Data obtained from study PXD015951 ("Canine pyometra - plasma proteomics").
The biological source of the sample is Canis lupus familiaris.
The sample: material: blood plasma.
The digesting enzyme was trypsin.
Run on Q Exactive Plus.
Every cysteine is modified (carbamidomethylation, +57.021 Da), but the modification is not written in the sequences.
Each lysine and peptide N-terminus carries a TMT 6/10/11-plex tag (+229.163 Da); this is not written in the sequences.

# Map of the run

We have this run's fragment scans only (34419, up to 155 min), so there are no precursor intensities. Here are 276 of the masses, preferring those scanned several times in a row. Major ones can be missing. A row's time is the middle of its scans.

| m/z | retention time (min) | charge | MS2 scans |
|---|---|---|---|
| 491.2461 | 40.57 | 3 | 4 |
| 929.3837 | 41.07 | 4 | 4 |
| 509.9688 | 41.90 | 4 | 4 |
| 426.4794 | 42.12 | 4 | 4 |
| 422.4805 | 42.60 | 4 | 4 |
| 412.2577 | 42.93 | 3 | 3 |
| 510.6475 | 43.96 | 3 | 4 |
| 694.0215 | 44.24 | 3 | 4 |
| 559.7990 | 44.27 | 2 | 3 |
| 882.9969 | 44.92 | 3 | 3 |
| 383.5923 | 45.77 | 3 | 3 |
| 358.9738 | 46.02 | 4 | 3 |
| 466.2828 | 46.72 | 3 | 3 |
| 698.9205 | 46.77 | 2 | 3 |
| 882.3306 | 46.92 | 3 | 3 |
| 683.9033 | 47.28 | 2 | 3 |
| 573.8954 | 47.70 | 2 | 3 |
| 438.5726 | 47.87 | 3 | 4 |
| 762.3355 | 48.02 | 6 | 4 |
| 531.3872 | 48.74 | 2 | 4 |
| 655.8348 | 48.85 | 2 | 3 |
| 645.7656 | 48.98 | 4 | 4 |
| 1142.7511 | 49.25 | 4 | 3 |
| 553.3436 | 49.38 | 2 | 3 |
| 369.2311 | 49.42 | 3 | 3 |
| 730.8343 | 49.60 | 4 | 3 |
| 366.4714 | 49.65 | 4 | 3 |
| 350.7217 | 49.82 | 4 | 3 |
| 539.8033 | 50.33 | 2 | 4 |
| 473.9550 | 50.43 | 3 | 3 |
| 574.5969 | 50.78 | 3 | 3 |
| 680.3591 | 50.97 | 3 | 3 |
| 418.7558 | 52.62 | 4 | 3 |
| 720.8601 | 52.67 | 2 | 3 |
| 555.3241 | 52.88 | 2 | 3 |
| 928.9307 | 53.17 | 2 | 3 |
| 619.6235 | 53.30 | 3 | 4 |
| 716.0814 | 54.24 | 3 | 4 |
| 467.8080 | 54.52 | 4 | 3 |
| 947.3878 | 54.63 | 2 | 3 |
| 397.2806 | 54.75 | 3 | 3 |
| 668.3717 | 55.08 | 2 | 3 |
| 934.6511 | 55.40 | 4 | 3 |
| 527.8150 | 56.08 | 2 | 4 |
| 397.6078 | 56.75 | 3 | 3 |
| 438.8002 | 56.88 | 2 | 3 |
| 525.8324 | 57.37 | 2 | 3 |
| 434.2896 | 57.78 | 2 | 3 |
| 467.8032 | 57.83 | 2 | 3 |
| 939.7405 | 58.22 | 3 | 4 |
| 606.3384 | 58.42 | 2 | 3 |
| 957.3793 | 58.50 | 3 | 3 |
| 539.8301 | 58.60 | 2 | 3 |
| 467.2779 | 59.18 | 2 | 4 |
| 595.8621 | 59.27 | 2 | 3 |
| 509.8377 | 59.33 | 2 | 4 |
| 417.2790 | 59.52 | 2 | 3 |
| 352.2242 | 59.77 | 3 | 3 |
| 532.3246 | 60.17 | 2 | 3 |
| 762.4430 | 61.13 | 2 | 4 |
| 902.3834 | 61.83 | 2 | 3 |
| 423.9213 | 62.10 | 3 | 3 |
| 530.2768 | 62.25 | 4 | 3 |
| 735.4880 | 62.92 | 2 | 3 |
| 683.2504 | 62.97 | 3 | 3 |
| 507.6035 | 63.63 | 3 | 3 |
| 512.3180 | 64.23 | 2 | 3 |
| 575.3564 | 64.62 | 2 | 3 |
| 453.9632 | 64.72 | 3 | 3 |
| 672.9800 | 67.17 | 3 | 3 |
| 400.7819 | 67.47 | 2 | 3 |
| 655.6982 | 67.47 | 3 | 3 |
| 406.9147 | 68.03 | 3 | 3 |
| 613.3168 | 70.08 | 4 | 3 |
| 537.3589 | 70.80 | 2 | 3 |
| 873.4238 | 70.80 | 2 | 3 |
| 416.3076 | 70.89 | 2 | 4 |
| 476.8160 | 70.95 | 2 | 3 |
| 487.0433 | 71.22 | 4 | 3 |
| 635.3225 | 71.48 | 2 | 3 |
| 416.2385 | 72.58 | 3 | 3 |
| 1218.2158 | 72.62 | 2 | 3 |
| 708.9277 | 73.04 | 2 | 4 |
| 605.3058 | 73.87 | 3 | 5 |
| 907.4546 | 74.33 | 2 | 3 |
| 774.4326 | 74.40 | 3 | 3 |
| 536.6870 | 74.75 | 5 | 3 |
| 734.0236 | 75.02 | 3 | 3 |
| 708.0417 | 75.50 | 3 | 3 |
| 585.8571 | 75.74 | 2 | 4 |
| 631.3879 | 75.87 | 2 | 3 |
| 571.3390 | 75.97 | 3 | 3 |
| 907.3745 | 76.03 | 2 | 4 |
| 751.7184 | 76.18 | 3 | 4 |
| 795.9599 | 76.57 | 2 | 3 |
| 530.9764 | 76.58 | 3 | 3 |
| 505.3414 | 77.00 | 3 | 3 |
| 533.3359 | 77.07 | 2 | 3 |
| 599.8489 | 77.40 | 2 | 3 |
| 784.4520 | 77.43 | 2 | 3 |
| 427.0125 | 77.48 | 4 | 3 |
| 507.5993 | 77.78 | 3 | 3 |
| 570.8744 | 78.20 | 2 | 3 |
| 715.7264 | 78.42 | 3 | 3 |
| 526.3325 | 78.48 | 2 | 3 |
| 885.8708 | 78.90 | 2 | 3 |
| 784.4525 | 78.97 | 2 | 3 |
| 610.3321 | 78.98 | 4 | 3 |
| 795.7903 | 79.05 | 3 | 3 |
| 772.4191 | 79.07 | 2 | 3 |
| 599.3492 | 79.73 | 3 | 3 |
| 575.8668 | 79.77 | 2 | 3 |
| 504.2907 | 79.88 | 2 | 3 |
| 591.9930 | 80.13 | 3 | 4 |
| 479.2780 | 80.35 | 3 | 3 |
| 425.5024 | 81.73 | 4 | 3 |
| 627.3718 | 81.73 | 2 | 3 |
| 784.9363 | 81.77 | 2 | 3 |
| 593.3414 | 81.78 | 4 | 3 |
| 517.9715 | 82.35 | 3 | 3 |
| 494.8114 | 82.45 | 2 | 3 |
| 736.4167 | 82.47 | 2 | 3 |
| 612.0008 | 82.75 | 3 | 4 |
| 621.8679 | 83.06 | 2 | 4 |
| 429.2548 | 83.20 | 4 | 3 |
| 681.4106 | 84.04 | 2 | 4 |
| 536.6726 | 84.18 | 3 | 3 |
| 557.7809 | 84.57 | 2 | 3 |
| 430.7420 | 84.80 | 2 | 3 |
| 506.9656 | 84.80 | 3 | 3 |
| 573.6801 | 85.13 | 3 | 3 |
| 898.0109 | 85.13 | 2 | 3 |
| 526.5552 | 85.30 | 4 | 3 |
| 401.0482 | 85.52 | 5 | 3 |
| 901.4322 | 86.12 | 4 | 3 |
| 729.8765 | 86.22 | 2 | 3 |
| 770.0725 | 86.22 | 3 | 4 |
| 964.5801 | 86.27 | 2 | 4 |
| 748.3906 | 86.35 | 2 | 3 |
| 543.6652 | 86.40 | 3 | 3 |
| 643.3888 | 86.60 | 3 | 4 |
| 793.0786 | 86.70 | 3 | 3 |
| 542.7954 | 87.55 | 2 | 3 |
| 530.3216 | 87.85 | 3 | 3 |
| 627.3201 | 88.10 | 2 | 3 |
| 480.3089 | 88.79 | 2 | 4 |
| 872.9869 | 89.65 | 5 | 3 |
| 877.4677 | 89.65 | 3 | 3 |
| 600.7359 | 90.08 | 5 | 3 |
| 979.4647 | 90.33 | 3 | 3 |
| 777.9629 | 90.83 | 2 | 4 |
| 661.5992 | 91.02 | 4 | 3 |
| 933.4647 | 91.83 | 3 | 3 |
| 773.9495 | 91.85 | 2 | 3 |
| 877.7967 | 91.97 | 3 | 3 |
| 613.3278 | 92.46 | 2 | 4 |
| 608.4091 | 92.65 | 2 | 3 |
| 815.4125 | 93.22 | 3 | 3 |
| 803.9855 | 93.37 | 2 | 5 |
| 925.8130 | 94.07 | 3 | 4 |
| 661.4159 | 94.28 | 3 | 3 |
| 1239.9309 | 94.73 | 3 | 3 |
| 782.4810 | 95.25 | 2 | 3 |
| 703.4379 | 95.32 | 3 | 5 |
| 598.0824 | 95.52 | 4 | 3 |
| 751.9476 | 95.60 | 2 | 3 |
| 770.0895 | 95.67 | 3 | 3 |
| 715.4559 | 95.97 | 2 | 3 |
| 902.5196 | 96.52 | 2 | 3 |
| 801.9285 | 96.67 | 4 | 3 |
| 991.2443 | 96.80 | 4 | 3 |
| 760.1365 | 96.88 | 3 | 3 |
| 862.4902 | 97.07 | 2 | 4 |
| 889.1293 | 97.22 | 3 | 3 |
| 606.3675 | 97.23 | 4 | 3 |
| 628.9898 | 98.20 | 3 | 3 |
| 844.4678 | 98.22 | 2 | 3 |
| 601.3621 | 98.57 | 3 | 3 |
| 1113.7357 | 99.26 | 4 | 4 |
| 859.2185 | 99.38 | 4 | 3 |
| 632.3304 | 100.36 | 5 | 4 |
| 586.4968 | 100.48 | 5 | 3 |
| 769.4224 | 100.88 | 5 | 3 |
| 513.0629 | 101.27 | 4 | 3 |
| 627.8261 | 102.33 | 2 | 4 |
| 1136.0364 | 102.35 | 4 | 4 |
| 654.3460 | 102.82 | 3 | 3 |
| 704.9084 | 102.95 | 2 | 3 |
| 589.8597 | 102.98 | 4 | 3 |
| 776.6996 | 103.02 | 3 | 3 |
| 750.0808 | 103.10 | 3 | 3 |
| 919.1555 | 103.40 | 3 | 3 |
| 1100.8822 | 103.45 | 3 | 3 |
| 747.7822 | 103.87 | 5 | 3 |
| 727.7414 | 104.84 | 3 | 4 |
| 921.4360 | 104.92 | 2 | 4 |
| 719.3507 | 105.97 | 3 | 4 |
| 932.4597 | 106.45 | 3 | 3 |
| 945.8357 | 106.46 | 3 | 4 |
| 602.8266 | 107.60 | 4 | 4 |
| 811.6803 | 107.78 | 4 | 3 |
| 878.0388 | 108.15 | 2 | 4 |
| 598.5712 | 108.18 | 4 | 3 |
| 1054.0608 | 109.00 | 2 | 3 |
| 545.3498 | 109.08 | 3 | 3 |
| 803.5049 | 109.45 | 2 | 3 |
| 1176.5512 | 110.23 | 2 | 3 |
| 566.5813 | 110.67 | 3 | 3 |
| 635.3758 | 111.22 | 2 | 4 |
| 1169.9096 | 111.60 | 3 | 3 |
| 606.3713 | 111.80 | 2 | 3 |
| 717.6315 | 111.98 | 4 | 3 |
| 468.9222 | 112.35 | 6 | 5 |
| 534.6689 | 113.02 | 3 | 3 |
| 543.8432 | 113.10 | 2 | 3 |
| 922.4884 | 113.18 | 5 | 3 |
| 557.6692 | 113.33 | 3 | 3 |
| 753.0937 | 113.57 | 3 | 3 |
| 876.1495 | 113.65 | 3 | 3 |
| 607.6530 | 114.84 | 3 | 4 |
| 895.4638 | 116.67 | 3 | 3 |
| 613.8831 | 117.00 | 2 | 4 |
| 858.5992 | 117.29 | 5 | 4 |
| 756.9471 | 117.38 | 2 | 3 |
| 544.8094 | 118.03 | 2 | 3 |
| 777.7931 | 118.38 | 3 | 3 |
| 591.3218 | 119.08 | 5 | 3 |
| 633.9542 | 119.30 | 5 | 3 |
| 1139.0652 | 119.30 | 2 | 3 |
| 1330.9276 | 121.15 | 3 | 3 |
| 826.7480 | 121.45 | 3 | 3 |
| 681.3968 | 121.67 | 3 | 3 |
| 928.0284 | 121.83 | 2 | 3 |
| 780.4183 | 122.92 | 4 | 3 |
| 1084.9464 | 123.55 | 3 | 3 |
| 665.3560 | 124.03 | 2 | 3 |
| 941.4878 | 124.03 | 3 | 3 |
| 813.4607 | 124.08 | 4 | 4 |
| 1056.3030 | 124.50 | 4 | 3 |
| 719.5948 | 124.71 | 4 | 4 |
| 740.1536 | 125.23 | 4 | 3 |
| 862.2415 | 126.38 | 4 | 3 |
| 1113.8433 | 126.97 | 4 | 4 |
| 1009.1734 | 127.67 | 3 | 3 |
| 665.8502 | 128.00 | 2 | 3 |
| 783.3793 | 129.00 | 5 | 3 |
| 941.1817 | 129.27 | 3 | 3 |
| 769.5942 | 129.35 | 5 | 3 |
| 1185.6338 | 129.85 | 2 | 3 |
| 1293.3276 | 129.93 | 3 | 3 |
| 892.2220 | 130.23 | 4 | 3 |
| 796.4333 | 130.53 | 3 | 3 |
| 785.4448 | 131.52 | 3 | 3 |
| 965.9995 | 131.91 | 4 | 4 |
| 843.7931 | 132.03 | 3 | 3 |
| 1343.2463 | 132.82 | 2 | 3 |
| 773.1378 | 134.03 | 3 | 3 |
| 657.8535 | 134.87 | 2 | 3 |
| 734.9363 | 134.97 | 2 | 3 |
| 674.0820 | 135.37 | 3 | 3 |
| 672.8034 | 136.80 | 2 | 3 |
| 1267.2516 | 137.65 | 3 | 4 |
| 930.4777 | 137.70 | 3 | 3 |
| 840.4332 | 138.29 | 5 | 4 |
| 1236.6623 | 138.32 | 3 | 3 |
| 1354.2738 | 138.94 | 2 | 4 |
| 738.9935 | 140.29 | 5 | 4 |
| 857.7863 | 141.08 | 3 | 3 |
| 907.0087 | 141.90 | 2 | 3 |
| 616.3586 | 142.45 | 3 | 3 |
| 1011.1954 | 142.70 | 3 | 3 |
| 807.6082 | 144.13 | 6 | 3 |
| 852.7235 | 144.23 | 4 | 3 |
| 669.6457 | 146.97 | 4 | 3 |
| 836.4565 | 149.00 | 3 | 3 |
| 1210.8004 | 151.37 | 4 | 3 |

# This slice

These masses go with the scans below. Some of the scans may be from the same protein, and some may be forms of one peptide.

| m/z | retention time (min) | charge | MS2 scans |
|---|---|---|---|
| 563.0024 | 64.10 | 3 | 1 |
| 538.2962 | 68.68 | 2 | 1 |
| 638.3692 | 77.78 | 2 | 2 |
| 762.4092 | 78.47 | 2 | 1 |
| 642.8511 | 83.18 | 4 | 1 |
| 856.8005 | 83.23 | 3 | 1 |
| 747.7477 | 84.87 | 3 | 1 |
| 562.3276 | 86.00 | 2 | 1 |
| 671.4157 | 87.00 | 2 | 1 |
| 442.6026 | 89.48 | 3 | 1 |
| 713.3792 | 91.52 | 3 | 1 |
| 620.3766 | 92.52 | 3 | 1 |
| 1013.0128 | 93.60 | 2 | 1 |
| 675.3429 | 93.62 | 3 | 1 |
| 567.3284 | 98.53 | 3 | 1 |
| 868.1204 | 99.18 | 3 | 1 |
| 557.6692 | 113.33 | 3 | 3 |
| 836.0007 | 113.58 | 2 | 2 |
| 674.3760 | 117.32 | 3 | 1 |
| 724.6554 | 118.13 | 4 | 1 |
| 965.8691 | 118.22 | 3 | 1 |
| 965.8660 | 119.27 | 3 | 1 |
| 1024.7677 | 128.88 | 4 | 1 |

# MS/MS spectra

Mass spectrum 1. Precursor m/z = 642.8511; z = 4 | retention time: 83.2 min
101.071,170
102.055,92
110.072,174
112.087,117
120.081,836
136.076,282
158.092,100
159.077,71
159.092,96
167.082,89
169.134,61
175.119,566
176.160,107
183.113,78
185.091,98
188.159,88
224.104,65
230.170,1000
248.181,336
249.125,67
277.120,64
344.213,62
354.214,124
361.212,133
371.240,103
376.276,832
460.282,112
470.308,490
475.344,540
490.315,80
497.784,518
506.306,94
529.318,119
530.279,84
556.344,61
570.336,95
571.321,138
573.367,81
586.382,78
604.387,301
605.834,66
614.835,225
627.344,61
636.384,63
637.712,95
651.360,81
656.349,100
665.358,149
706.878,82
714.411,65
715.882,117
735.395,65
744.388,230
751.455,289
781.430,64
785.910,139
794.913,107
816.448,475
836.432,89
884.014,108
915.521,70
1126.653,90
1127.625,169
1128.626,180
Peaks accounted for:
m/z 376.276: y1
m/z 475.344: y2
m/z 604.387: y3
m/z 751.455: y4
m/z 497.784: b4++
m/z 571.321: b5++
m/z 614.835: b6++
m/z 665.358: b7++
m/z 715.882: b8++
m/z 744.388: b9++
m/z 794.913: b10++
m/z 586.382: y3-H2O
m/z 605.834: b6-H2O++
m/z 656.349: b7-H2O++
m/z 706.878: b8-H2O++
m/z 735.395: b9-H2O++
m/z 785.910: b10-H2O++
m/z 836.432: b11-H2O++
m/z 159.077: int(TG)
m/z 249.125: int(FE-CO)
m/z 277.120: int(FE)
m/z 101.071: imm Q
m/z 102.055: imm E
m/z 120.081: imm F
m/z 136.076: imm Y
m/z 230.170: cleaved tag
Peptide: YKEDFSTTGTTQFEVK
Confidence: 99%
Lower-ranked matches: none

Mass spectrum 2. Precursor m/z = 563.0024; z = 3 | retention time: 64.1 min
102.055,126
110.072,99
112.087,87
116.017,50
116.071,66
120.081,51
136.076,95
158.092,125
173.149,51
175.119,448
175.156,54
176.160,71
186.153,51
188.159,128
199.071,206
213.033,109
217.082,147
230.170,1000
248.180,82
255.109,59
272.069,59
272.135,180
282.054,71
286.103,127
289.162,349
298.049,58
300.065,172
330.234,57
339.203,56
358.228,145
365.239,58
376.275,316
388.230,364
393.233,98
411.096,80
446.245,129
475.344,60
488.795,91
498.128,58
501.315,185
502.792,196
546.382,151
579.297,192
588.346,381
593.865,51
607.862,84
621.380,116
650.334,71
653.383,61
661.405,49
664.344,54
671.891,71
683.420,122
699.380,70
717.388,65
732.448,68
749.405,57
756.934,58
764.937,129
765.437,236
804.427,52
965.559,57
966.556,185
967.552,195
Peaks accounted for:
m/z 175.119: y1
m/z 683.420: y6
m/z 621.380: y9++
m/z 446.245: b2
m/z 502.792: b5++
m/z 607.862: b7++
m/z 671.891: b8++
m/z 158.092: y1-NH3
m/z 112.087: imm R-NH3
m/z 230.170: cleaved tag
Peptide: TDSNKPLQLGR
Confidence: 99%
Lower-ranked matches: none

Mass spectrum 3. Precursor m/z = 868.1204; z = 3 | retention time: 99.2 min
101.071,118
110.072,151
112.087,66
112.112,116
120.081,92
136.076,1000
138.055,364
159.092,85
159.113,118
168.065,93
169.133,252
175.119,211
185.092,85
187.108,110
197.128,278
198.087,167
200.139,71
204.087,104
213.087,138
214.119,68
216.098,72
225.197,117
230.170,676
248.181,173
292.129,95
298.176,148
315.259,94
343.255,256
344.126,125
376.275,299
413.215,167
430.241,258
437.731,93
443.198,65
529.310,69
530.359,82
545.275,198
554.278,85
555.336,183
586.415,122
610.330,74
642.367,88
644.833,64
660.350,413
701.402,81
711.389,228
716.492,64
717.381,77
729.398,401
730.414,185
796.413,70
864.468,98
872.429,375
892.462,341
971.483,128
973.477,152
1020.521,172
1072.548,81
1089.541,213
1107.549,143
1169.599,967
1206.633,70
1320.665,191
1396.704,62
Peaks accounted for:
m/z 175.119: y1
m/z 430.241: y4
m/z 529.310: y5
m/z 660.350: y6
m/z 872.429: y8
m/z 973.477: y9
m/z 1072.548: y10
m/z 1169.599: y11
m/z 343.255: b1
m/z 555.336: b3
m/z 642.367: b4
m/z 729.398: b5
m/z 892.462: b6
m/z 1020.521: b7
m/z 1107.549: b8
m/z 1320.665: b10
m/z 413.215: y4-NH3
m/z 711.389: b5-H2O
m/z 1089.541: b8-H2O
m/z 315.259: a1
m/z 701.402: a5
m/z 864.468: a6
m/z 159.113: int(SV-CO)
m/z 169.133: int(PV-CO)
m/z 185.092: int(PS)
m/z 187.108: int(SV)
m/z 197.128: int(PV)
m/z 198.087: int(QS-H2O)
m/z 213.087: int(PD)
m/z 214.119: int(VN)
m/z 216.098: int(QS)
m/z 292.129: int(YQ)
m/z 298.176: int(PVT)
m/z 344.126: int(PDM)
m/z 443.198: int(PDMV)
m/z 101.071: imm Q
m/z 112.087: imm R-NH3
m/z 136.076: imm Y
m/z 230.170: cleaved tag
Peptide: LPDSSYQSVNIPVTPDMVPSAR
Confidence: 99%
Lower-ranked matches: none

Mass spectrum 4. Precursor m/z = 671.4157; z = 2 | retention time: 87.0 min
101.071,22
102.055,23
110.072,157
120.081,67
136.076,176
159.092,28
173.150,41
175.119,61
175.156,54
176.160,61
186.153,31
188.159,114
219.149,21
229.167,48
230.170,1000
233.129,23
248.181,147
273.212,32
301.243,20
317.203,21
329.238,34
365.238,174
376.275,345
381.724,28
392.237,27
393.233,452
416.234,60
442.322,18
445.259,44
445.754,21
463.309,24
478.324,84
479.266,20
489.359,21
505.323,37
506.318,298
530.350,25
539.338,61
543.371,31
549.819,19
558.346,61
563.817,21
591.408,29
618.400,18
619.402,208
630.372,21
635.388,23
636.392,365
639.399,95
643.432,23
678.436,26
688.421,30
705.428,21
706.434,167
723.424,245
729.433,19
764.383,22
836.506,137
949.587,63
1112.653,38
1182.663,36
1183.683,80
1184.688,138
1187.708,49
Peaks accounted for:
m/z 376.275: y1
m/z 539.338: y2
m/z 636.392: y3
m/z 723.424: y4
m/z 836.506: y5
m/z 949.587: y6
m/z 393.233: b1
m/z 506.318: b2
m/z 619.402: b3
m/z 706.434: b4
m/z 688.421: b4-H2O
m/z 365.238: a1
m/z 478.324: a2
m/z 591.408: a3
m/z 678.436: a4
m/z 136.076: imm Y
m/z 230.170: cleaved tag
Peptide: YILSPYK
Confidence: 99%
Lower-ranked matches: none

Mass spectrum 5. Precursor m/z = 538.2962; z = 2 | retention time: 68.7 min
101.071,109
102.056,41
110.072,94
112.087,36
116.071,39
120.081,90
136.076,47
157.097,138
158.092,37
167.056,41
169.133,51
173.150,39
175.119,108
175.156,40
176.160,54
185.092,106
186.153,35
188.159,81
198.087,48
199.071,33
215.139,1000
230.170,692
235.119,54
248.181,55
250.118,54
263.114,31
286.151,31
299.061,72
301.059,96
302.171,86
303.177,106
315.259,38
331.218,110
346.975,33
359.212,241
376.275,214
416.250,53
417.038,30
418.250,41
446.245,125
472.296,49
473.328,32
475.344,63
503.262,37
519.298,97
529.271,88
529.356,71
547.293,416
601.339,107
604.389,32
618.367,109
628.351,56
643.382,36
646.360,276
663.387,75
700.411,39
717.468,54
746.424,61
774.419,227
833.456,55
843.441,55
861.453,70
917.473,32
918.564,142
Peaks accounted for:
m/z 215.139: y2
m/z 302.171: y3
m/z 359.212: b1
m/z 446.245: b2
m/z 547.293: b3
m/z 646.360: b4
m/z 774.419: b5
m/z 861.453: b6
m/z 628.351: b4-H2O
m/z 843.441: b6-H2O
m/z 331.218: a1
m/z 418.250: a2
m/z 519.298: a3
m/z 618.367: a4
m/z 746.424: a5
m/z 833.456: a6
m/z 157.097: int(SP-CO)
m/z 185.092: int(SP)
m/z 101.071: imm Q
m/z 102.056: imm E
m/z 230.170: cleaved tag
Peptide: ESTVQSPV
Confidence: 98%
Lower-ranked matches: none

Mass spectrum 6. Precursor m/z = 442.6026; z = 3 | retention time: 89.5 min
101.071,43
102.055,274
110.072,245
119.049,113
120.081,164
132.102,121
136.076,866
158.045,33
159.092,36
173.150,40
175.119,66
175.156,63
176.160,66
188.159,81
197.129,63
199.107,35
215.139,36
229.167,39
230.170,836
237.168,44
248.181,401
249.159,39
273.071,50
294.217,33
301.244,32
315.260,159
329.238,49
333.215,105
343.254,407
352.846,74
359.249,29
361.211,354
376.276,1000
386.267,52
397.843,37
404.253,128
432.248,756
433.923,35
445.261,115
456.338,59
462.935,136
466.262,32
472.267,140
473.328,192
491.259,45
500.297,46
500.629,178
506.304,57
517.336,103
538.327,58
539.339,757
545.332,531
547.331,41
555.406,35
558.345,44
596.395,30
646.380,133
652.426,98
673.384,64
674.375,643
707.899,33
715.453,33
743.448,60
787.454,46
Peaks accounted for:
m/z 376.276: y1
m/z 539.339: y2
m/z 652.426: y3
m/z 361.211: b1
m/z 432.248: b2
m/z 545.332: b3
m/z 674.375: b4
m/z 787.454: b5
m/z 359.249: y1-NH3
m/z 333.215: a1
m/z 404.253: a2
m/z 517.336: a3
m/z 646.380: a4
m/z 102.055: imm E
m/z 136.076: imm Y
m/z 230.170: cleaved tag
Peptide: MALEIYK
Confidence: 99%
Lower-ranked matches: none

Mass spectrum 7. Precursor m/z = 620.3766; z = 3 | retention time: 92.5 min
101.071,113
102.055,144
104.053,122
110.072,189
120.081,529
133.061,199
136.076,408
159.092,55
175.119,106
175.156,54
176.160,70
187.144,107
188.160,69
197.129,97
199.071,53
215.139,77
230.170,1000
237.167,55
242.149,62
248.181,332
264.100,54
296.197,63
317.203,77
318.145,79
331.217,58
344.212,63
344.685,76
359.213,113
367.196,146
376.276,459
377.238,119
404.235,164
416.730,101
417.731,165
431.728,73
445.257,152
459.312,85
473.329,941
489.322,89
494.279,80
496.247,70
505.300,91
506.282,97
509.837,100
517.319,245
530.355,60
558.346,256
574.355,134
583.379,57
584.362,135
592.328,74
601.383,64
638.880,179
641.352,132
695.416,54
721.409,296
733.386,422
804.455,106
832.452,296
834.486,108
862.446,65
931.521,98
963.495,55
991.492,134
Peaks accounted for:
m/z 376.276: y1
m/z 473.329: y2
m/z 237.167: y2++
m/z 601.383: y3
m/z 377.238: b1
m/z 505.300: b2
m/z 733.386: b4
m/z 832.452: b5
m/z 931.521: b6
m/z 583.379: y3-H2O
m/z 584.362: y3-NH3
m/z 804.455: a5
m/z 101.071: imm Q
m/z 120.081: imm F
m/z 230.170: cleaved tag
Peptide: FQNNVVLTIQPK
Confidence: 99%
Lower-ranked matches: none

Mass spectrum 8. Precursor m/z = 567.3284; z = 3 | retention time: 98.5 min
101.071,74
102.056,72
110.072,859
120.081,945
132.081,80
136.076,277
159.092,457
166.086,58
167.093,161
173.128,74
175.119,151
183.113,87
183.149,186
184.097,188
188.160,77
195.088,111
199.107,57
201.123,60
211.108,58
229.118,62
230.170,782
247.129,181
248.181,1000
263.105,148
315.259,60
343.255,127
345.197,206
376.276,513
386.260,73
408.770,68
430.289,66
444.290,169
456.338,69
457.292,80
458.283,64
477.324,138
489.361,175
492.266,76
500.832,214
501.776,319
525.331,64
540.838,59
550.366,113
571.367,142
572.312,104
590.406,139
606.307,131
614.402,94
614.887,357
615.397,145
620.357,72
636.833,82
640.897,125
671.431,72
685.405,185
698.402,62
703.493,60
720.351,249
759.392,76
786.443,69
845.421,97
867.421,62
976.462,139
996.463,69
Peaks accounted for:
m/z 376.276: y1
m/z 489.361: y2
m/z 590.406: y3
m/z 703.493: y4
m/z 345.197: b1
m/z 492.266: b2
m/z 606.307: b3
m/z 720.351: b4
m/z 867.421: b5
m/z 996.463: b6
m/z 102.056: imm E
m/z 120.081: imm F
m/z 230.170: cleaved tag
Peptide: DFNNFEITIK at M+1
Confidence: 90%
Lower-ranked matches: none

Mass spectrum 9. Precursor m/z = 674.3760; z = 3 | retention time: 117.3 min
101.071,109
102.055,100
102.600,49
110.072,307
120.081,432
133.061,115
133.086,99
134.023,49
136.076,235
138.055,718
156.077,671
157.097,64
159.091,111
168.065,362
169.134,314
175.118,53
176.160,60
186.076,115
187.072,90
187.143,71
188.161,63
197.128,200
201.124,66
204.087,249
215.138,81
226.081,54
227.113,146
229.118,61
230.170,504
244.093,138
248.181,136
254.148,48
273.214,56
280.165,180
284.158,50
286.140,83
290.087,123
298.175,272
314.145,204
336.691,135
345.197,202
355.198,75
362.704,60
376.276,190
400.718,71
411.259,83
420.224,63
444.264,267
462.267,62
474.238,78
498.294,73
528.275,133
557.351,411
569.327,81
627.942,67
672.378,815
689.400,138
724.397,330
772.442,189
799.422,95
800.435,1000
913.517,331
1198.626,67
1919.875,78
Peaks accounted for:
m/z 156.077: y1
m/z 227.113: y2
m/z 314.145: y3
m/z 528.275: y5
m/z 724.397: y7
m/z 362.704: y7++
m/z 345.197: b1
m/z 444.264: b2
m/z 557.351: b3
m/z 672.378: b4
m/z 800.435: b5
m/z 913.517: b6
m/z 772.442: a5
m/z 157.097: int(VG)
m/z 169.134: int(VP-CO)
m/z 187.072: int(GE)
m/z 187.143: int(TL-CO)
m/z 197.128: int(VP)
m/z 201.124: int(VT)
m/z 215.138: int(TL)
m/z 229.118: int(LD)
m/z 244.093: int(DQ)
m/z 280.165: int(PVT-H2O)
m/z 286.140: int(VGE)
m/z 298.175: int(PVT)
m/z 411.259: int(PVTL)
m/z 498.294: int(PVTLS)
m/z 569.327: int(PVTLSA)
m/z 101.071: imm Q
m/z 102.055: imm E
m/z 110.072: imm H
m/z 230.170: cleaved tag
Peptide: DVLDQLVGEVPVTLSAH
Confidence: 99%
Lower-ranked matches: none

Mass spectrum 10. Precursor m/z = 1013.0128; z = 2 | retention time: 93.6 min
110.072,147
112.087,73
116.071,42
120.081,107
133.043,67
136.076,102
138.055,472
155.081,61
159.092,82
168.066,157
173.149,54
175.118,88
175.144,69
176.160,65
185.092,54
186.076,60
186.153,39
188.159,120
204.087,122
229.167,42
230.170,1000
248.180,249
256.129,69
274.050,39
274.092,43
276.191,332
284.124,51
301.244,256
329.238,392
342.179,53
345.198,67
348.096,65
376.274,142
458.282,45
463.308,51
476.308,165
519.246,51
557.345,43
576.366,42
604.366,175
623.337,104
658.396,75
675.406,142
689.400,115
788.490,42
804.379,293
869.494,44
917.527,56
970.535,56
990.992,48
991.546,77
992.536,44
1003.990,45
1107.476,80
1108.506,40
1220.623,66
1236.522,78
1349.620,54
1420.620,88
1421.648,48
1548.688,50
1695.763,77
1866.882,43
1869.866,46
Peaks accounted for:
m/z 175.118: y1
m/z 804.379: y9
m/z 1107.476: y12
m/z 1236.522: y13
m/z 1349.620: y14
m/z 1420.620: y15
m/z 1548.688: y16
m/z 1695.763: y17
m/z 329.238: b1
m/z 476.308: b2
m/z 604.366: b3
m/z 675.406: b4
m/z 788.490: b5
m/z 917.527: b6
m/z 1220.623: b9
m/z 301.244: a1
m/z 576.366: a3
m/z 1003.990: precursor-NH3++
m/z 112.087: imm R-NH3
m/z 120.081: imm F
m/z 133.043: imm C(cam)
m/z 230.170: cleaved tag
Peptide: VFQALETSDLGCGAGGGR at M+1
Confidence: 90%
Lower-ranked matches: none

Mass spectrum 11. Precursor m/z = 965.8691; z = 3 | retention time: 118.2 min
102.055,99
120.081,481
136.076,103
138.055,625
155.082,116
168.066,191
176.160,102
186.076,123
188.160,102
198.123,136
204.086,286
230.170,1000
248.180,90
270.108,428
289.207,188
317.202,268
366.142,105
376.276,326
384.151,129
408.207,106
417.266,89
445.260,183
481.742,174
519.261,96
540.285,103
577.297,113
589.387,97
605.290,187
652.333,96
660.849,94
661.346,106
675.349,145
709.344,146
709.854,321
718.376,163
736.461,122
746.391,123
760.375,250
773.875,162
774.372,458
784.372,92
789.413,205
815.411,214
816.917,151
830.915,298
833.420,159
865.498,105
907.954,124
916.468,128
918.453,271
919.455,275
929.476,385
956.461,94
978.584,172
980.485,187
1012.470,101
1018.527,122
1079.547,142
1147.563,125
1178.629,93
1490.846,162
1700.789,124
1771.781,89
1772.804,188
Peaks accounted for:
m/z 376.276: y1
m/z 589.387: y3
m/z 736.461: y4
m/z 865.498: y5
m/z 978.584: y6
m/z 1490.846: y12
m/z 317.202: b1
m/z 519.261: b3
m/z 675.349: b5
m/z 746.391: b6
m/z 833.420: b7
m/z 980.485: b8
m/z 1079.547: b9
m/z 1178.629: b10
m/z 815.411: b7-H2O
m/z 289.207: a1
m/z 102.055: imm E
m/z 120.081: imm F
m/z 230.170: cleaved tag
Peptide: SSDGVASFVVNLPSGATVLEFNVK
Confidence: 99%
Lower-ranked matches: none

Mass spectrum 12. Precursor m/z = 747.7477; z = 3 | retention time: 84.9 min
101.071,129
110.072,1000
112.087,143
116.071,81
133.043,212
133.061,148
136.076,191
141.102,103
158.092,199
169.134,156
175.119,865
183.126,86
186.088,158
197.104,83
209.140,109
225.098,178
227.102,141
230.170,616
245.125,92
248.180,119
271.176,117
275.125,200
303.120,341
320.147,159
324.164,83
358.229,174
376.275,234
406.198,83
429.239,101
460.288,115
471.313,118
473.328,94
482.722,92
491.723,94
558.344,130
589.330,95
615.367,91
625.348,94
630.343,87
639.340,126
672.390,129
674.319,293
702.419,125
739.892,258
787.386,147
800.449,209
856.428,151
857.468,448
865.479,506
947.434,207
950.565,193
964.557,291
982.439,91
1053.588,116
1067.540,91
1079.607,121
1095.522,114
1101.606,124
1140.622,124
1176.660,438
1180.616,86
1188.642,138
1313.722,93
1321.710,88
Peaks accounted for:
m/z 175.119: y1
m/z 460.288: y4
m/z 589.330: y5
m/z 702.419: y6
m/z 865.479: y7
m/z 1101.606: y9
m/z 1188.642: y10
m/z 358.229: b1
m/z 471.313: b2
m/z 558.344: b3
m/z 615.367: b4
m/z 672.390: b5
m/z 800.449: b6
m/z 857.468: b7
m/z 1053.588: b9
m/z 1140.622: b10
m/z 639.340: b11++
m/z 158.092: y1-NH3
m/z 245.125: y2-NH3
m/z 630.343: b11-H2O++
m/z 186.088: int(GQ)
m/z 197.104: int(SH-CO)
m/z 225.098: int(SH)
m/z 324.164: int(VSH)
m/z 406.198: int(YLE)
m/z 101.071: imm Q
m/z 110.072: imm H
m/z 112.087: imm R-NH3
m/z 136.076: imm Y
m/z 230.170: cleaved tag
Peptide: QLSGGQGPVSHVYLEVVSR
Confidence: 99%
Lower-ranked matches: none

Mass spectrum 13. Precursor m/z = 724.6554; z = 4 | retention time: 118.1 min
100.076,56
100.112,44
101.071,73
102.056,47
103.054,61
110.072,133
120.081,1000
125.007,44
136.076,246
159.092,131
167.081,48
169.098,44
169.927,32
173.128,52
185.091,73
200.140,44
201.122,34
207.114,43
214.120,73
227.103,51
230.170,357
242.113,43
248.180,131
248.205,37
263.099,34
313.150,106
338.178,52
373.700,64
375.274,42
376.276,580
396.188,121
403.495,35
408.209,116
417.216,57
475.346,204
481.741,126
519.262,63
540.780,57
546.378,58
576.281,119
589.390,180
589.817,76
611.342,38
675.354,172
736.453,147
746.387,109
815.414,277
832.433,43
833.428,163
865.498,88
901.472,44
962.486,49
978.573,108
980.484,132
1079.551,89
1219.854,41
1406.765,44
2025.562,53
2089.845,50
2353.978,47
The same neutral mass as scan 11, at another charge and at about the same time. Shared peaks include that scan's b7, b8, b9, y1, y3, y4, y5 and y6.
Peaks accounted for:
m/z 376.276: y1
m/z 475.346: y2
m/z 589.390: y3
m/z 736.453: y4
m/z 865.498: y5
m/z 978.573: y6
m/z 519.262: b3
m/z 576.281: b4
m/z 675.354: b5
m/z 746.387: b6
m/z 833.428: b7
m/z 980.484: b8
m/z 1079.551: b9
m/z 815.414: b7-H2O
m/z 962.486: b8-H2O
m/z 167.081: int(PS-H2O)
m/z 173.128: int(TV-CO)
m/z 185.091: int(PS)
m/z 201.122: int(TV)
m/z 214.120: int(VN)
m/z 242.113: int(PSG)
m/z 313.150: int(PSGA)
m/z 102.056: imm E
m/z 120.081: imm F
m/z 230.170: cleaved tag
Peptide: SSDGVASFVVNLPSGATVLEFNVK
Confidence: 99%
Lower-ranked matches: none

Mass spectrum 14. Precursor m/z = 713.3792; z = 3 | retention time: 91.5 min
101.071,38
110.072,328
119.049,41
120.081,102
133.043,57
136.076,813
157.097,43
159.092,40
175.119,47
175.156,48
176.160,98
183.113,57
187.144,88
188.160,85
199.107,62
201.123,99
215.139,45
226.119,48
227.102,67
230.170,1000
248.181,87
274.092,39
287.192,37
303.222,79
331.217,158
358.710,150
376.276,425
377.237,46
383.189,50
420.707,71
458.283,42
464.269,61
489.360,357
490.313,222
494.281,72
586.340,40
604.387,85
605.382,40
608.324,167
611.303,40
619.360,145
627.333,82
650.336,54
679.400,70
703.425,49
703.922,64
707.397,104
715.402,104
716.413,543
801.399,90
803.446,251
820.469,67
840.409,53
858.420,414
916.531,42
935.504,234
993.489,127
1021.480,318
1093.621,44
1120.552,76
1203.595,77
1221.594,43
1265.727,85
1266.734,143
Peaks accounted for:
m/z 376.276: y1
m/z 490.313: y2
m/z 619.360: y3
m/z 716.413: y4
m/z 358.710: y4++
m/z 803.446: y5
m/z 916.531: y6
m/z 377.237: b1
m/z 464.269: b2
m/z 627.333: b3
m/z 801.399: b5
m/z 858.420: b6
m/z 1021.480: b7
m/z 1120.552: b8
m/z 1221.594: b9
m/z 840.409: b6-H2O
m/z 1203.595: b9-H2O
m/z 993.489: a7
m/z 183.113: int(VT-H2O)
m/z 187.144: int(TL-CO)
m/z 199.107: int(PE-CO)
m/z 201.123: int(VT)
m/z 215.139: int(TL)
m/z 227.102: int(PE)
m/z 120.081: imm F
m/z 136.076: imm Y
m/z 230.170: cleaved tag
Peptide: FSYSSGYVTLSPENK at M+1
Confidence: 99%
Lower-ranked matches: none

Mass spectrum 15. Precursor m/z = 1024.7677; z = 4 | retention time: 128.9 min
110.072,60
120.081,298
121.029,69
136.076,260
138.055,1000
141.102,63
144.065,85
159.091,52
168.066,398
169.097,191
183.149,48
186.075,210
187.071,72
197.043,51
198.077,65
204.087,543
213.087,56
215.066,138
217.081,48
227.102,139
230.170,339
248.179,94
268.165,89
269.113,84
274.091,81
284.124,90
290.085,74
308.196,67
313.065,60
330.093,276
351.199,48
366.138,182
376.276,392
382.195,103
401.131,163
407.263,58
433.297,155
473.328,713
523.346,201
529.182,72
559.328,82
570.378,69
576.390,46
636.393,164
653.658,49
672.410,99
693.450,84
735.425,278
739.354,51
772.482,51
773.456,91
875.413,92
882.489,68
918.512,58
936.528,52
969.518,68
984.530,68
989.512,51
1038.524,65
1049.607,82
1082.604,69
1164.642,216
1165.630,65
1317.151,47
Peaks accounted for:
m/z 376.276: y1
m/z 523.346: y2
m/z 735.425: y4
m/z 882.489: y5
m/z 969.518: y6
m/z 1082.604: y7
m/z 559.328: b3
m/z 672.410: b4
m/z 773.456: b5
m/z 936.528: b6
m/z 1049.607: b7
m/z 1164.642: b8
m/z 918.512: b6-H2O
m/z 284.124: int(PEG)
m/z 120.081: imm F
m/z 136.076: imm Y
m/z 230.170: cleaved tag
Peptide: ETVLTYIDPEGSEVDIVEEN(deam)DYTGIISFPDFK at M+2
Confidence: 60%
Lower-ranked matches: ETVLTYIDPEGSEVDIVEENDYTGIISFPDFK at M+3 [30%]

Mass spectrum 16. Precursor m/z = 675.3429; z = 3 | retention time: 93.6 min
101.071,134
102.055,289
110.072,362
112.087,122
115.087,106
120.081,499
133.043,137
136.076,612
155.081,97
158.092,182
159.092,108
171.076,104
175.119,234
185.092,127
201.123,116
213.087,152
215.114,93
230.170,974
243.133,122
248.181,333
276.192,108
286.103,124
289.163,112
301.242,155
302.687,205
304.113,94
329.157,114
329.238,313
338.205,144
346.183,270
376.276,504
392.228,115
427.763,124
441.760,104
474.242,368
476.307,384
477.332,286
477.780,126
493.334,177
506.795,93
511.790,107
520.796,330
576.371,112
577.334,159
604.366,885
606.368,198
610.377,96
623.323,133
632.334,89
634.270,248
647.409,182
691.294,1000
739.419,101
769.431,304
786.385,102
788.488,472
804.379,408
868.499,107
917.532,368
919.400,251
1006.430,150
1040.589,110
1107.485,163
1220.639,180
Peaks accounted for:
m/z 175.119: y1
m/z 289.163: y3
m/z 346.183: y4
m/z 474.242: y6
m/z 634.270: y7
m/z 691.294: y8
m/z 804.379: y9
m/z 919.400: y10
m/z 1006.430: y11
m/z 1107.485: y12
m/z 329.238: b1
m/z 476.307: b2
m/z 604.366: b3
m/z 788.488: b5
m/z 917.532: b6
m/z 1220.639: b9
m/z 158.092: y1-NH3
m/z 215.114: y2-NH3
m/z 329.157: y4-NH3
m/z 301.242: a1
m/z 576.371: a3
m/z 243.133: int(LE)
m/z 286.103: int(TSD-H2O)
m/z 304.113: int(TSD)
m/z 101.071: imm Q
m/z 102.055: imm E
m/z 112.087: imm R-NH3
m/z 120.081: imm F
m/z 133.043: imm C(cam)
m/z 230.170: cleaved tag
Peptide: VFQALETSDLGCGAGGGR
Confidence: 99%
Lower-ranked matches: none

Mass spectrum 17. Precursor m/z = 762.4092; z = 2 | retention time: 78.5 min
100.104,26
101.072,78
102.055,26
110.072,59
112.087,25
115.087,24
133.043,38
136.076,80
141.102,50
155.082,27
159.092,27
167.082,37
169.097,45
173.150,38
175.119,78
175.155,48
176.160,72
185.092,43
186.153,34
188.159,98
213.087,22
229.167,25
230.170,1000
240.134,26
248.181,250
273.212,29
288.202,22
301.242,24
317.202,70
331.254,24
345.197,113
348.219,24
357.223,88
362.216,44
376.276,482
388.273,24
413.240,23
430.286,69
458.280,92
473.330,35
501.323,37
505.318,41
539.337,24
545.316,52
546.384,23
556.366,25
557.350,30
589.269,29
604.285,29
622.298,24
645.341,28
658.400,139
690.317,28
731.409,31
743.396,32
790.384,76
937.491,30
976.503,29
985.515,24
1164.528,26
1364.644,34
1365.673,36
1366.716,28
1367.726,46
Peaks accounted for: no ion series assigned
Peptide: not identified

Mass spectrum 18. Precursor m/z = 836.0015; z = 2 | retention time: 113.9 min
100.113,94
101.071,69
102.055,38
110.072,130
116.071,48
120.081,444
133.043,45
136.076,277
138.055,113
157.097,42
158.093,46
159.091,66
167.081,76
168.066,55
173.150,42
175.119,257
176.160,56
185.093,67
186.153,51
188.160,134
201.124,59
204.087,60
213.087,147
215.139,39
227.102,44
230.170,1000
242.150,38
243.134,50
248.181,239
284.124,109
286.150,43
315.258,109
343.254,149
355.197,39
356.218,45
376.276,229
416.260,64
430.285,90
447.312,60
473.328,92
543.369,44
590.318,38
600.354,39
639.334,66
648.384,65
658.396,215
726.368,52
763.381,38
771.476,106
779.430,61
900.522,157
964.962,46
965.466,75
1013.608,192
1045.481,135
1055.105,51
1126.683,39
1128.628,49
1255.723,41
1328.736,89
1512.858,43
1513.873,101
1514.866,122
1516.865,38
Peaks accounted for:
m/z 175.119: y1
m/z 416.260: y3
m/z 1128.628: y9
m/z 1328.736: y11
m/z 343.254: b1
m/z 430.285: b2
m/z 543.369: b3
m/z 658.396: b4
m/z 771.476: b5
m/z 900.522: b6
m/z 1013.608: b7
m/z 1126.683: b8
m/z 1255.723: b9
m/z 158.093: y1-NH3
m/z 286.150: y2-NH3
m/z 315.258: a1
m/z 356.218: int(IEL)
m/z 101.071: imm Q
m/z 102.055: imm E
m/z 230.170: cleaved tag
Peptide: LSLDIELLELQR
Confidence: 99%
Lower-ranked matches: none

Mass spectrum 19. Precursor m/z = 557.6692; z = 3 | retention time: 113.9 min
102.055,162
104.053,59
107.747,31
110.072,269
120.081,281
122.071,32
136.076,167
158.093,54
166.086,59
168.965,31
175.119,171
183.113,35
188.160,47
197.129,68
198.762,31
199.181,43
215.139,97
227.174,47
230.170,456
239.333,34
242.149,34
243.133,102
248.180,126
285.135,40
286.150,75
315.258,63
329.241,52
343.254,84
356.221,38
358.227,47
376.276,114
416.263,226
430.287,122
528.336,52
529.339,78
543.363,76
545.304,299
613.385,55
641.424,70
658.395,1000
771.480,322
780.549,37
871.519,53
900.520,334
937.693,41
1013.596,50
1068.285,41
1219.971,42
The same neutral mass as scan 18, at another charge and at about the same time. Recurring here: that scan's b2, b3, b4, b5, b6, b7, y1 and y3.
Peaks accounted for:
m/z 175.119: y1
m/z 416.263: y3
m/z 545.304: y4
m/z 343.254: b1
m/z 430.287: b2
m/z 543.363: b3
m/z 658.395: b4
m/z 771.480: b5
m/z 900.520: b6
m/z 1013.596: b7
m/z 158.093: y1-NH3
m/z 286.150: y2-NH3
m/z 315.258: a1
m/z 199.181: int(LL-CO)
m/z 215.139: int(IE-CO)
m/z 227.174: int(LL)
m/z 242.149: int(LQ)
m/z 243.133: int(IE)
m/z 102.055: imm E
m/z 230.170: cleaved tag
Peptide: LSLDIELLELQR
Confidence: 99%
Lower-ranked matches: none

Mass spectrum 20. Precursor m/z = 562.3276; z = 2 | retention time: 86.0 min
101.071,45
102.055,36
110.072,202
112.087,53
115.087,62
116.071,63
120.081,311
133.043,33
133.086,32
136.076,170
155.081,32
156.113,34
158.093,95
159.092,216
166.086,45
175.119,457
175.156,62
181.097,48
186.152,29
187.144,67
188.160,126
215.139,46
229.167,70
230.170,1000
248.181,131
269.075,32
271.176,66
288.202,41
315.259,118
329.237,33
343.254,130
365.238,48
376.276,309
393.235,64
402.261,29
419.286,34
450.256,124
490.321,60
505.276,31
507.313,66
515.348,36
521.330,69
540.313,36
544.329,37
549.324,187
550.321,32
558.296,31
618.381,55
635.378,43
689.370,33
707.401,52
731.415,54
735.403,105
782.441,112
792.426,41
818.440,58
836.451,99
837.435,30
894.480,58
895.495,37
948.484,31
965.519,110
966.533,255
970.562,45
Peaks accounted for:
m/z 175.119: y1
m/z 288.202: y2
m/z 731.415: y6
m/z 393.235: b1
m/z 450.256: b2
m/z 549.324: b3
m/z 735.403: b4
m/z 836.451: b5
m/z 158.093: y1-NH3
m/z 271.176: y2-NH3
m/z 818.440: b5-H2O
m/z 365.238: a1
m/z 521.330: a3
m/z 112.087: imm R-NH3
m/z 136.076: imm Y
m/z 159.092: imm W
m/z 230.170: cleaved tag
Peptide: YGVWTIR
Confidence: 99%
Lower-ranked matches: none

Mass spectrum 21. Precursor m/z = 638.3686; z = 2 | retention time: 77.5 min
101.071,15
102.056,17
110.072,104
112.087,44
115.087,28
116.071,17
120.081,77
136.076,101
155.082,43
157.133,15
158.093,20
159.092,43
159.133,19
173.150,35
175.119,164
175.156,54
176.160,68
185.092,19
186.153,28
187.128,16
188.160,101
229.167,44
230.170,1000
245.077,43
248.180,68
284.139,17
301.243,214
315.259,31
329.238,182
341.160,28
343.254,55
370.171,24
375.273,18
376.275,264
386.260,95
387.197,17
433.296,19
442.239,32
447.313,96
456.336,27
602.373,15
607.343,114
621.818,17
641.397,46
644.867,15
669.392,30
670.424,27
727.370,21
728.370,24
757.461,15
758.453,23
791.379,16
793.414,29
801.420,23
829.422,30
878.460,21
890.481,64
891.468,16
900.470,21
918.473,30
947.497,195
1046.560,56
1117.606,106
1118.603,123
Peaks accounted for:
m/z 376.275: y1
m/z 447.313: y2
m/z 607.343: y3
m/z 890.481: y5
m/z 947.497: y6
m/z 329.238: b1
m/z 386.260: b2
m/z 669.392: b4
m/z 829.422: b5
m/z 301.243: a1
m/z 641.397: a4
m/z 341.160: int(GPW)
m/z 159.092: imm W
m/z 230.170: cleaved tag
Peptide: VGPWCAK
Confidence: 99%
Lower-ranked matches: none

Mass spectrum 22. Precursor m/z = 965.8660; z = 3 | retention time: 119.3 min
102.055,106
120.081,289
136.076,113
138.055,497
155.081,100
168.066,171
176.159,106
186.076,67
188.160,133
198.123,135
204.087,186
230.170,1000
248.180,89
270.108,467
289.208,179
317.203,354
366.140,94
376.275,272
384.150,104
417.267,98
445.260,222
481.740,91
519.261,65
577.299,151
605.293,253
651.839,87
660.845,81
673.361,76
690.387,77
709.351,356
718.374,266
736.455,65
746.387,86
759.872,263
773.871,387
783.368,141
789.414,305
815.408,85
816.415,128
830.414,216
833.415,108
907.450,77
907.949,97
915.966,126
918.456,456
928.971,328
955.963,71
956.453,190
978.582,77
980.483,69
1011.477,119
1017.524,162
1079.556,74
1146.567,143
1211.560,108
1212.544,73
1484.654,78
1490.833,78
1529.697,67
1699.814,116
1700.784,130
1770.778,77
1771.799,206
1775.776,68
Same precursor as scan 11. The peaks in common include scan 11's b6, b7, b8, b9, y1, y4, y6 and y12.
Peaks accounted for:
m/z 376.275: y1
m/z 736.455: y4
m/z 978.582: y6
m/z 1490.833: y12
m/z 317.203: b1
m/z 519.261: b3
m/z 746.387: b6
m/z 833.415: b7
m/z 980.483: b8
m/z 1079.556: b9
m/z 815.408: b7-H2O
m/z 289.208: a1
m/z 102.055: imm E
m/z 120.081: imm F
m/z 230.170: cleaved tag
Peptide: SSDGVASFVVNLPSGATVLEFNVK
Confidence: 90%
Lower-ranked matches: none

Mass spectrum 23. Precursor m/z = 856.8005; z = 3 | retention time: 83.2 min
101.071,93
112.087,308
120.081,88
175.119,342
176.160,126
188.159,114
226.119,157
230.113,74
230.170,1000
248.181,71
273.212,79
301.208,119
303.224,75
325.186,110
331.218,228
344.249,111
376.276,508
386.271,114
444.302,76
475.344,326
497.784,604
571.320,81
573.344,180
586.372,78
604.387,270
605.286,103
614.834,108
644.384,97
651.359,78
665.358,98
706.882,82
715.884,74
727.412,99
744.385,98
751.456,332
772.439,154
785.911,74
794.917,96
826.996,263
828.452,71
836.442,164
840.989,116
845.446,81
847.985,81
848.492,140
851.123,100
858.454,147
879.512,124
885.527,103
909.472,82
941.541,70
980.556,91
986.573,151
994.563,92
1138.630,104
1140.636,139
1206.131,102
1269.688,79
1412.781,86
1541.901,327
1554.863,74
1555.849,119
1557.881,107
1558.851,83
Same neutral mass as scan 1, in a different charge state and at about the same time. The peaks in common include scan 1's b7++, b8++, b9++, b10++, y1, y2, y3 and y4.
Peaks accounted for:
m/z 376.276: y1
m/z 475.344: y2
m/z 604.387: y3
m/z 751.456: y4
m/z 879.512: y5
m/z 980.556: y6
m/z 1138.630: y8
m/z 994.563: b4
m/z 497.784: b4++
m/z 571.320: b5++
m/z 614.834: b6++
m/z 665.358: b7++
m/z 715.884: b8++
m/z 744.385: b9++
m/z 794.917: b10++
m/z 845.446: b11++
m/z 909.472: b12++
m/z 586.372: y3-H2O
m/z 706.882: b8-H2O++
m/z 785.911: b10-H2O++
m/z 836.442: b11-H2O++
m/z 851.123: precursor-NH3+++
m/z 101.071: imm Q
m/z 120.081: imm F
m/z 230.170: cleaved tag
Peptide: YKEDFSTTGTTQFEVK
Confidence: 99%
Lower-ranked matches: none

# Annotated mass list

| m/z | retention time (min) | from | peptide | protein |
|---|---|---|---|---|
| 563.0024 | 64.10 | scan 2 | TDSNKPLQLGR | Complement C5 (A0A8I3NVC1) |
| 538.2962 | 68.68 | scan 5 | ESTVQSPV | Complement component 4 binding protein alpha (A0A8C0YYV5) |
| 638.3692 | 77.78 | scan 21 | VGPWCAK | Complement C5 (A0A8I3NVC1) |
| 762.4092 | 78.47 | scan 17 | unknown | - |
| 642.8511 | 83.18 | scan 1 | YKEDFSTTGTTQFEVK | Complement C5 (A0A8I3NVC1) |
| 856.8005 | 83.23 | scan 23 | YKEDFSTTGTTQFEVK | Complement C5 (A0A8I3NVC1) |
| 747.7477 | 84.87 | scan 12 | QLSGGQGPVSHVYLEVVSR | Complement C5 (A0A8I3NVC1) |
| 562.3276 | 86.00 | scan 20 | YGVWTIR | Complement C5 (A0A8I3NVC1) |
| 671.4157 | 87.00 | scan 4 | YILSPYK | Complement C5 (A0A8I3NVC1) |
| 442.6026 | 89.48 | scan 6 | MALEIYK | Complement component 4 binding protein alpha (A0A8C0YYV5) |
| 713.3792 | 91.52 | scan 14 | FSYSSGYVTLSPENK at M+1 | Complement C5 (A0A8I3NVC1) |
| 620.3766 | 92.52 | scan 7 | FQNNVVLTIQPK | Complement C5 (A0A8I3NVC1) |
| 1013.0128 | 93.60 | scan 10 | VFQALETSDLGCGAGGGR at M+1 | Complement C5 (A0A8I3NVC1) |
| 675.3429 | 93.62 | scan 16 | VFQALETSDLGCGAGGGR | Complement C5 (A0A8I3NVC1) |
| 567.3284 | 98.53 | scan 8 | DFNNFEITIK at M+1 | Complement C5 (A0A8I3NVC1) |
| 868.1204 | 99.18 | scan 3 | LPDSSYQSVNIPVTPDMVPSAR | Complement C5 (A0A8I3NVC1) |
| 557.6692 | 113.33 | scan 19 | LSLDIELLELQR | Complement component 4 binding protein alpha (A0A8C0YYV5) |
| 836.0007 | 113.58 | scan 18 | LSLDIELLELQR | Complement component 4 binding protein alpha (A0A8C0YYV5) |
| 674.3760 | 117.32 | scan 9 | DVLDQLVGEVPVTLSAH | Complement C5 (A0A8I3NVC1) |
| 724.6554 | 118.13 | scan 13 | SSDGVASFVVNLPSGATVLEFNVK | Complement C5 (A0A8I3NVC1) |
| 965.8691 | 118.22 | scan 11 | SSDGVASFVVNLPSGATVLEFNVK | Complement C5 (A0A8I3NVC1) |
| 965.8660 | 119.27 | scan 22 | SSDGVASFVVNLPSGATVLEFNVK | Complement C5 (A0A8I3NVC1) |
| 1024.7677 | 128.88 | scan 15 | ETVLTYIDPEGSEVDIVEEN(deam)DYTGIISFPDFK at M+2 (uncertain) | Complement C5 (A0A8I3NVC1) |

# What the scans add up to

- Scans 1, 2, 3, 4, 7, 8, 9, 10, 11, 12, 13, 14, 15, 16, 20, 21, 22 and 23: 14 peptides of Complement C5 (C5, A0A8I3NVC1). These scans cover residues 64-109, 158-189, 196-202, 205-220, 242-251, 347-353, 377-393, 413-436, 518-539, 623-640, 720-726 and 740-750 of its 1680 residues.
- Scans 5, 6, 18 and 19: 3 peptides of Complement component 4 binding protein alpha (LOC100855476, A0A8C0YYV5). These scans cover residues 576-594 and 599-606 of its 606 residues.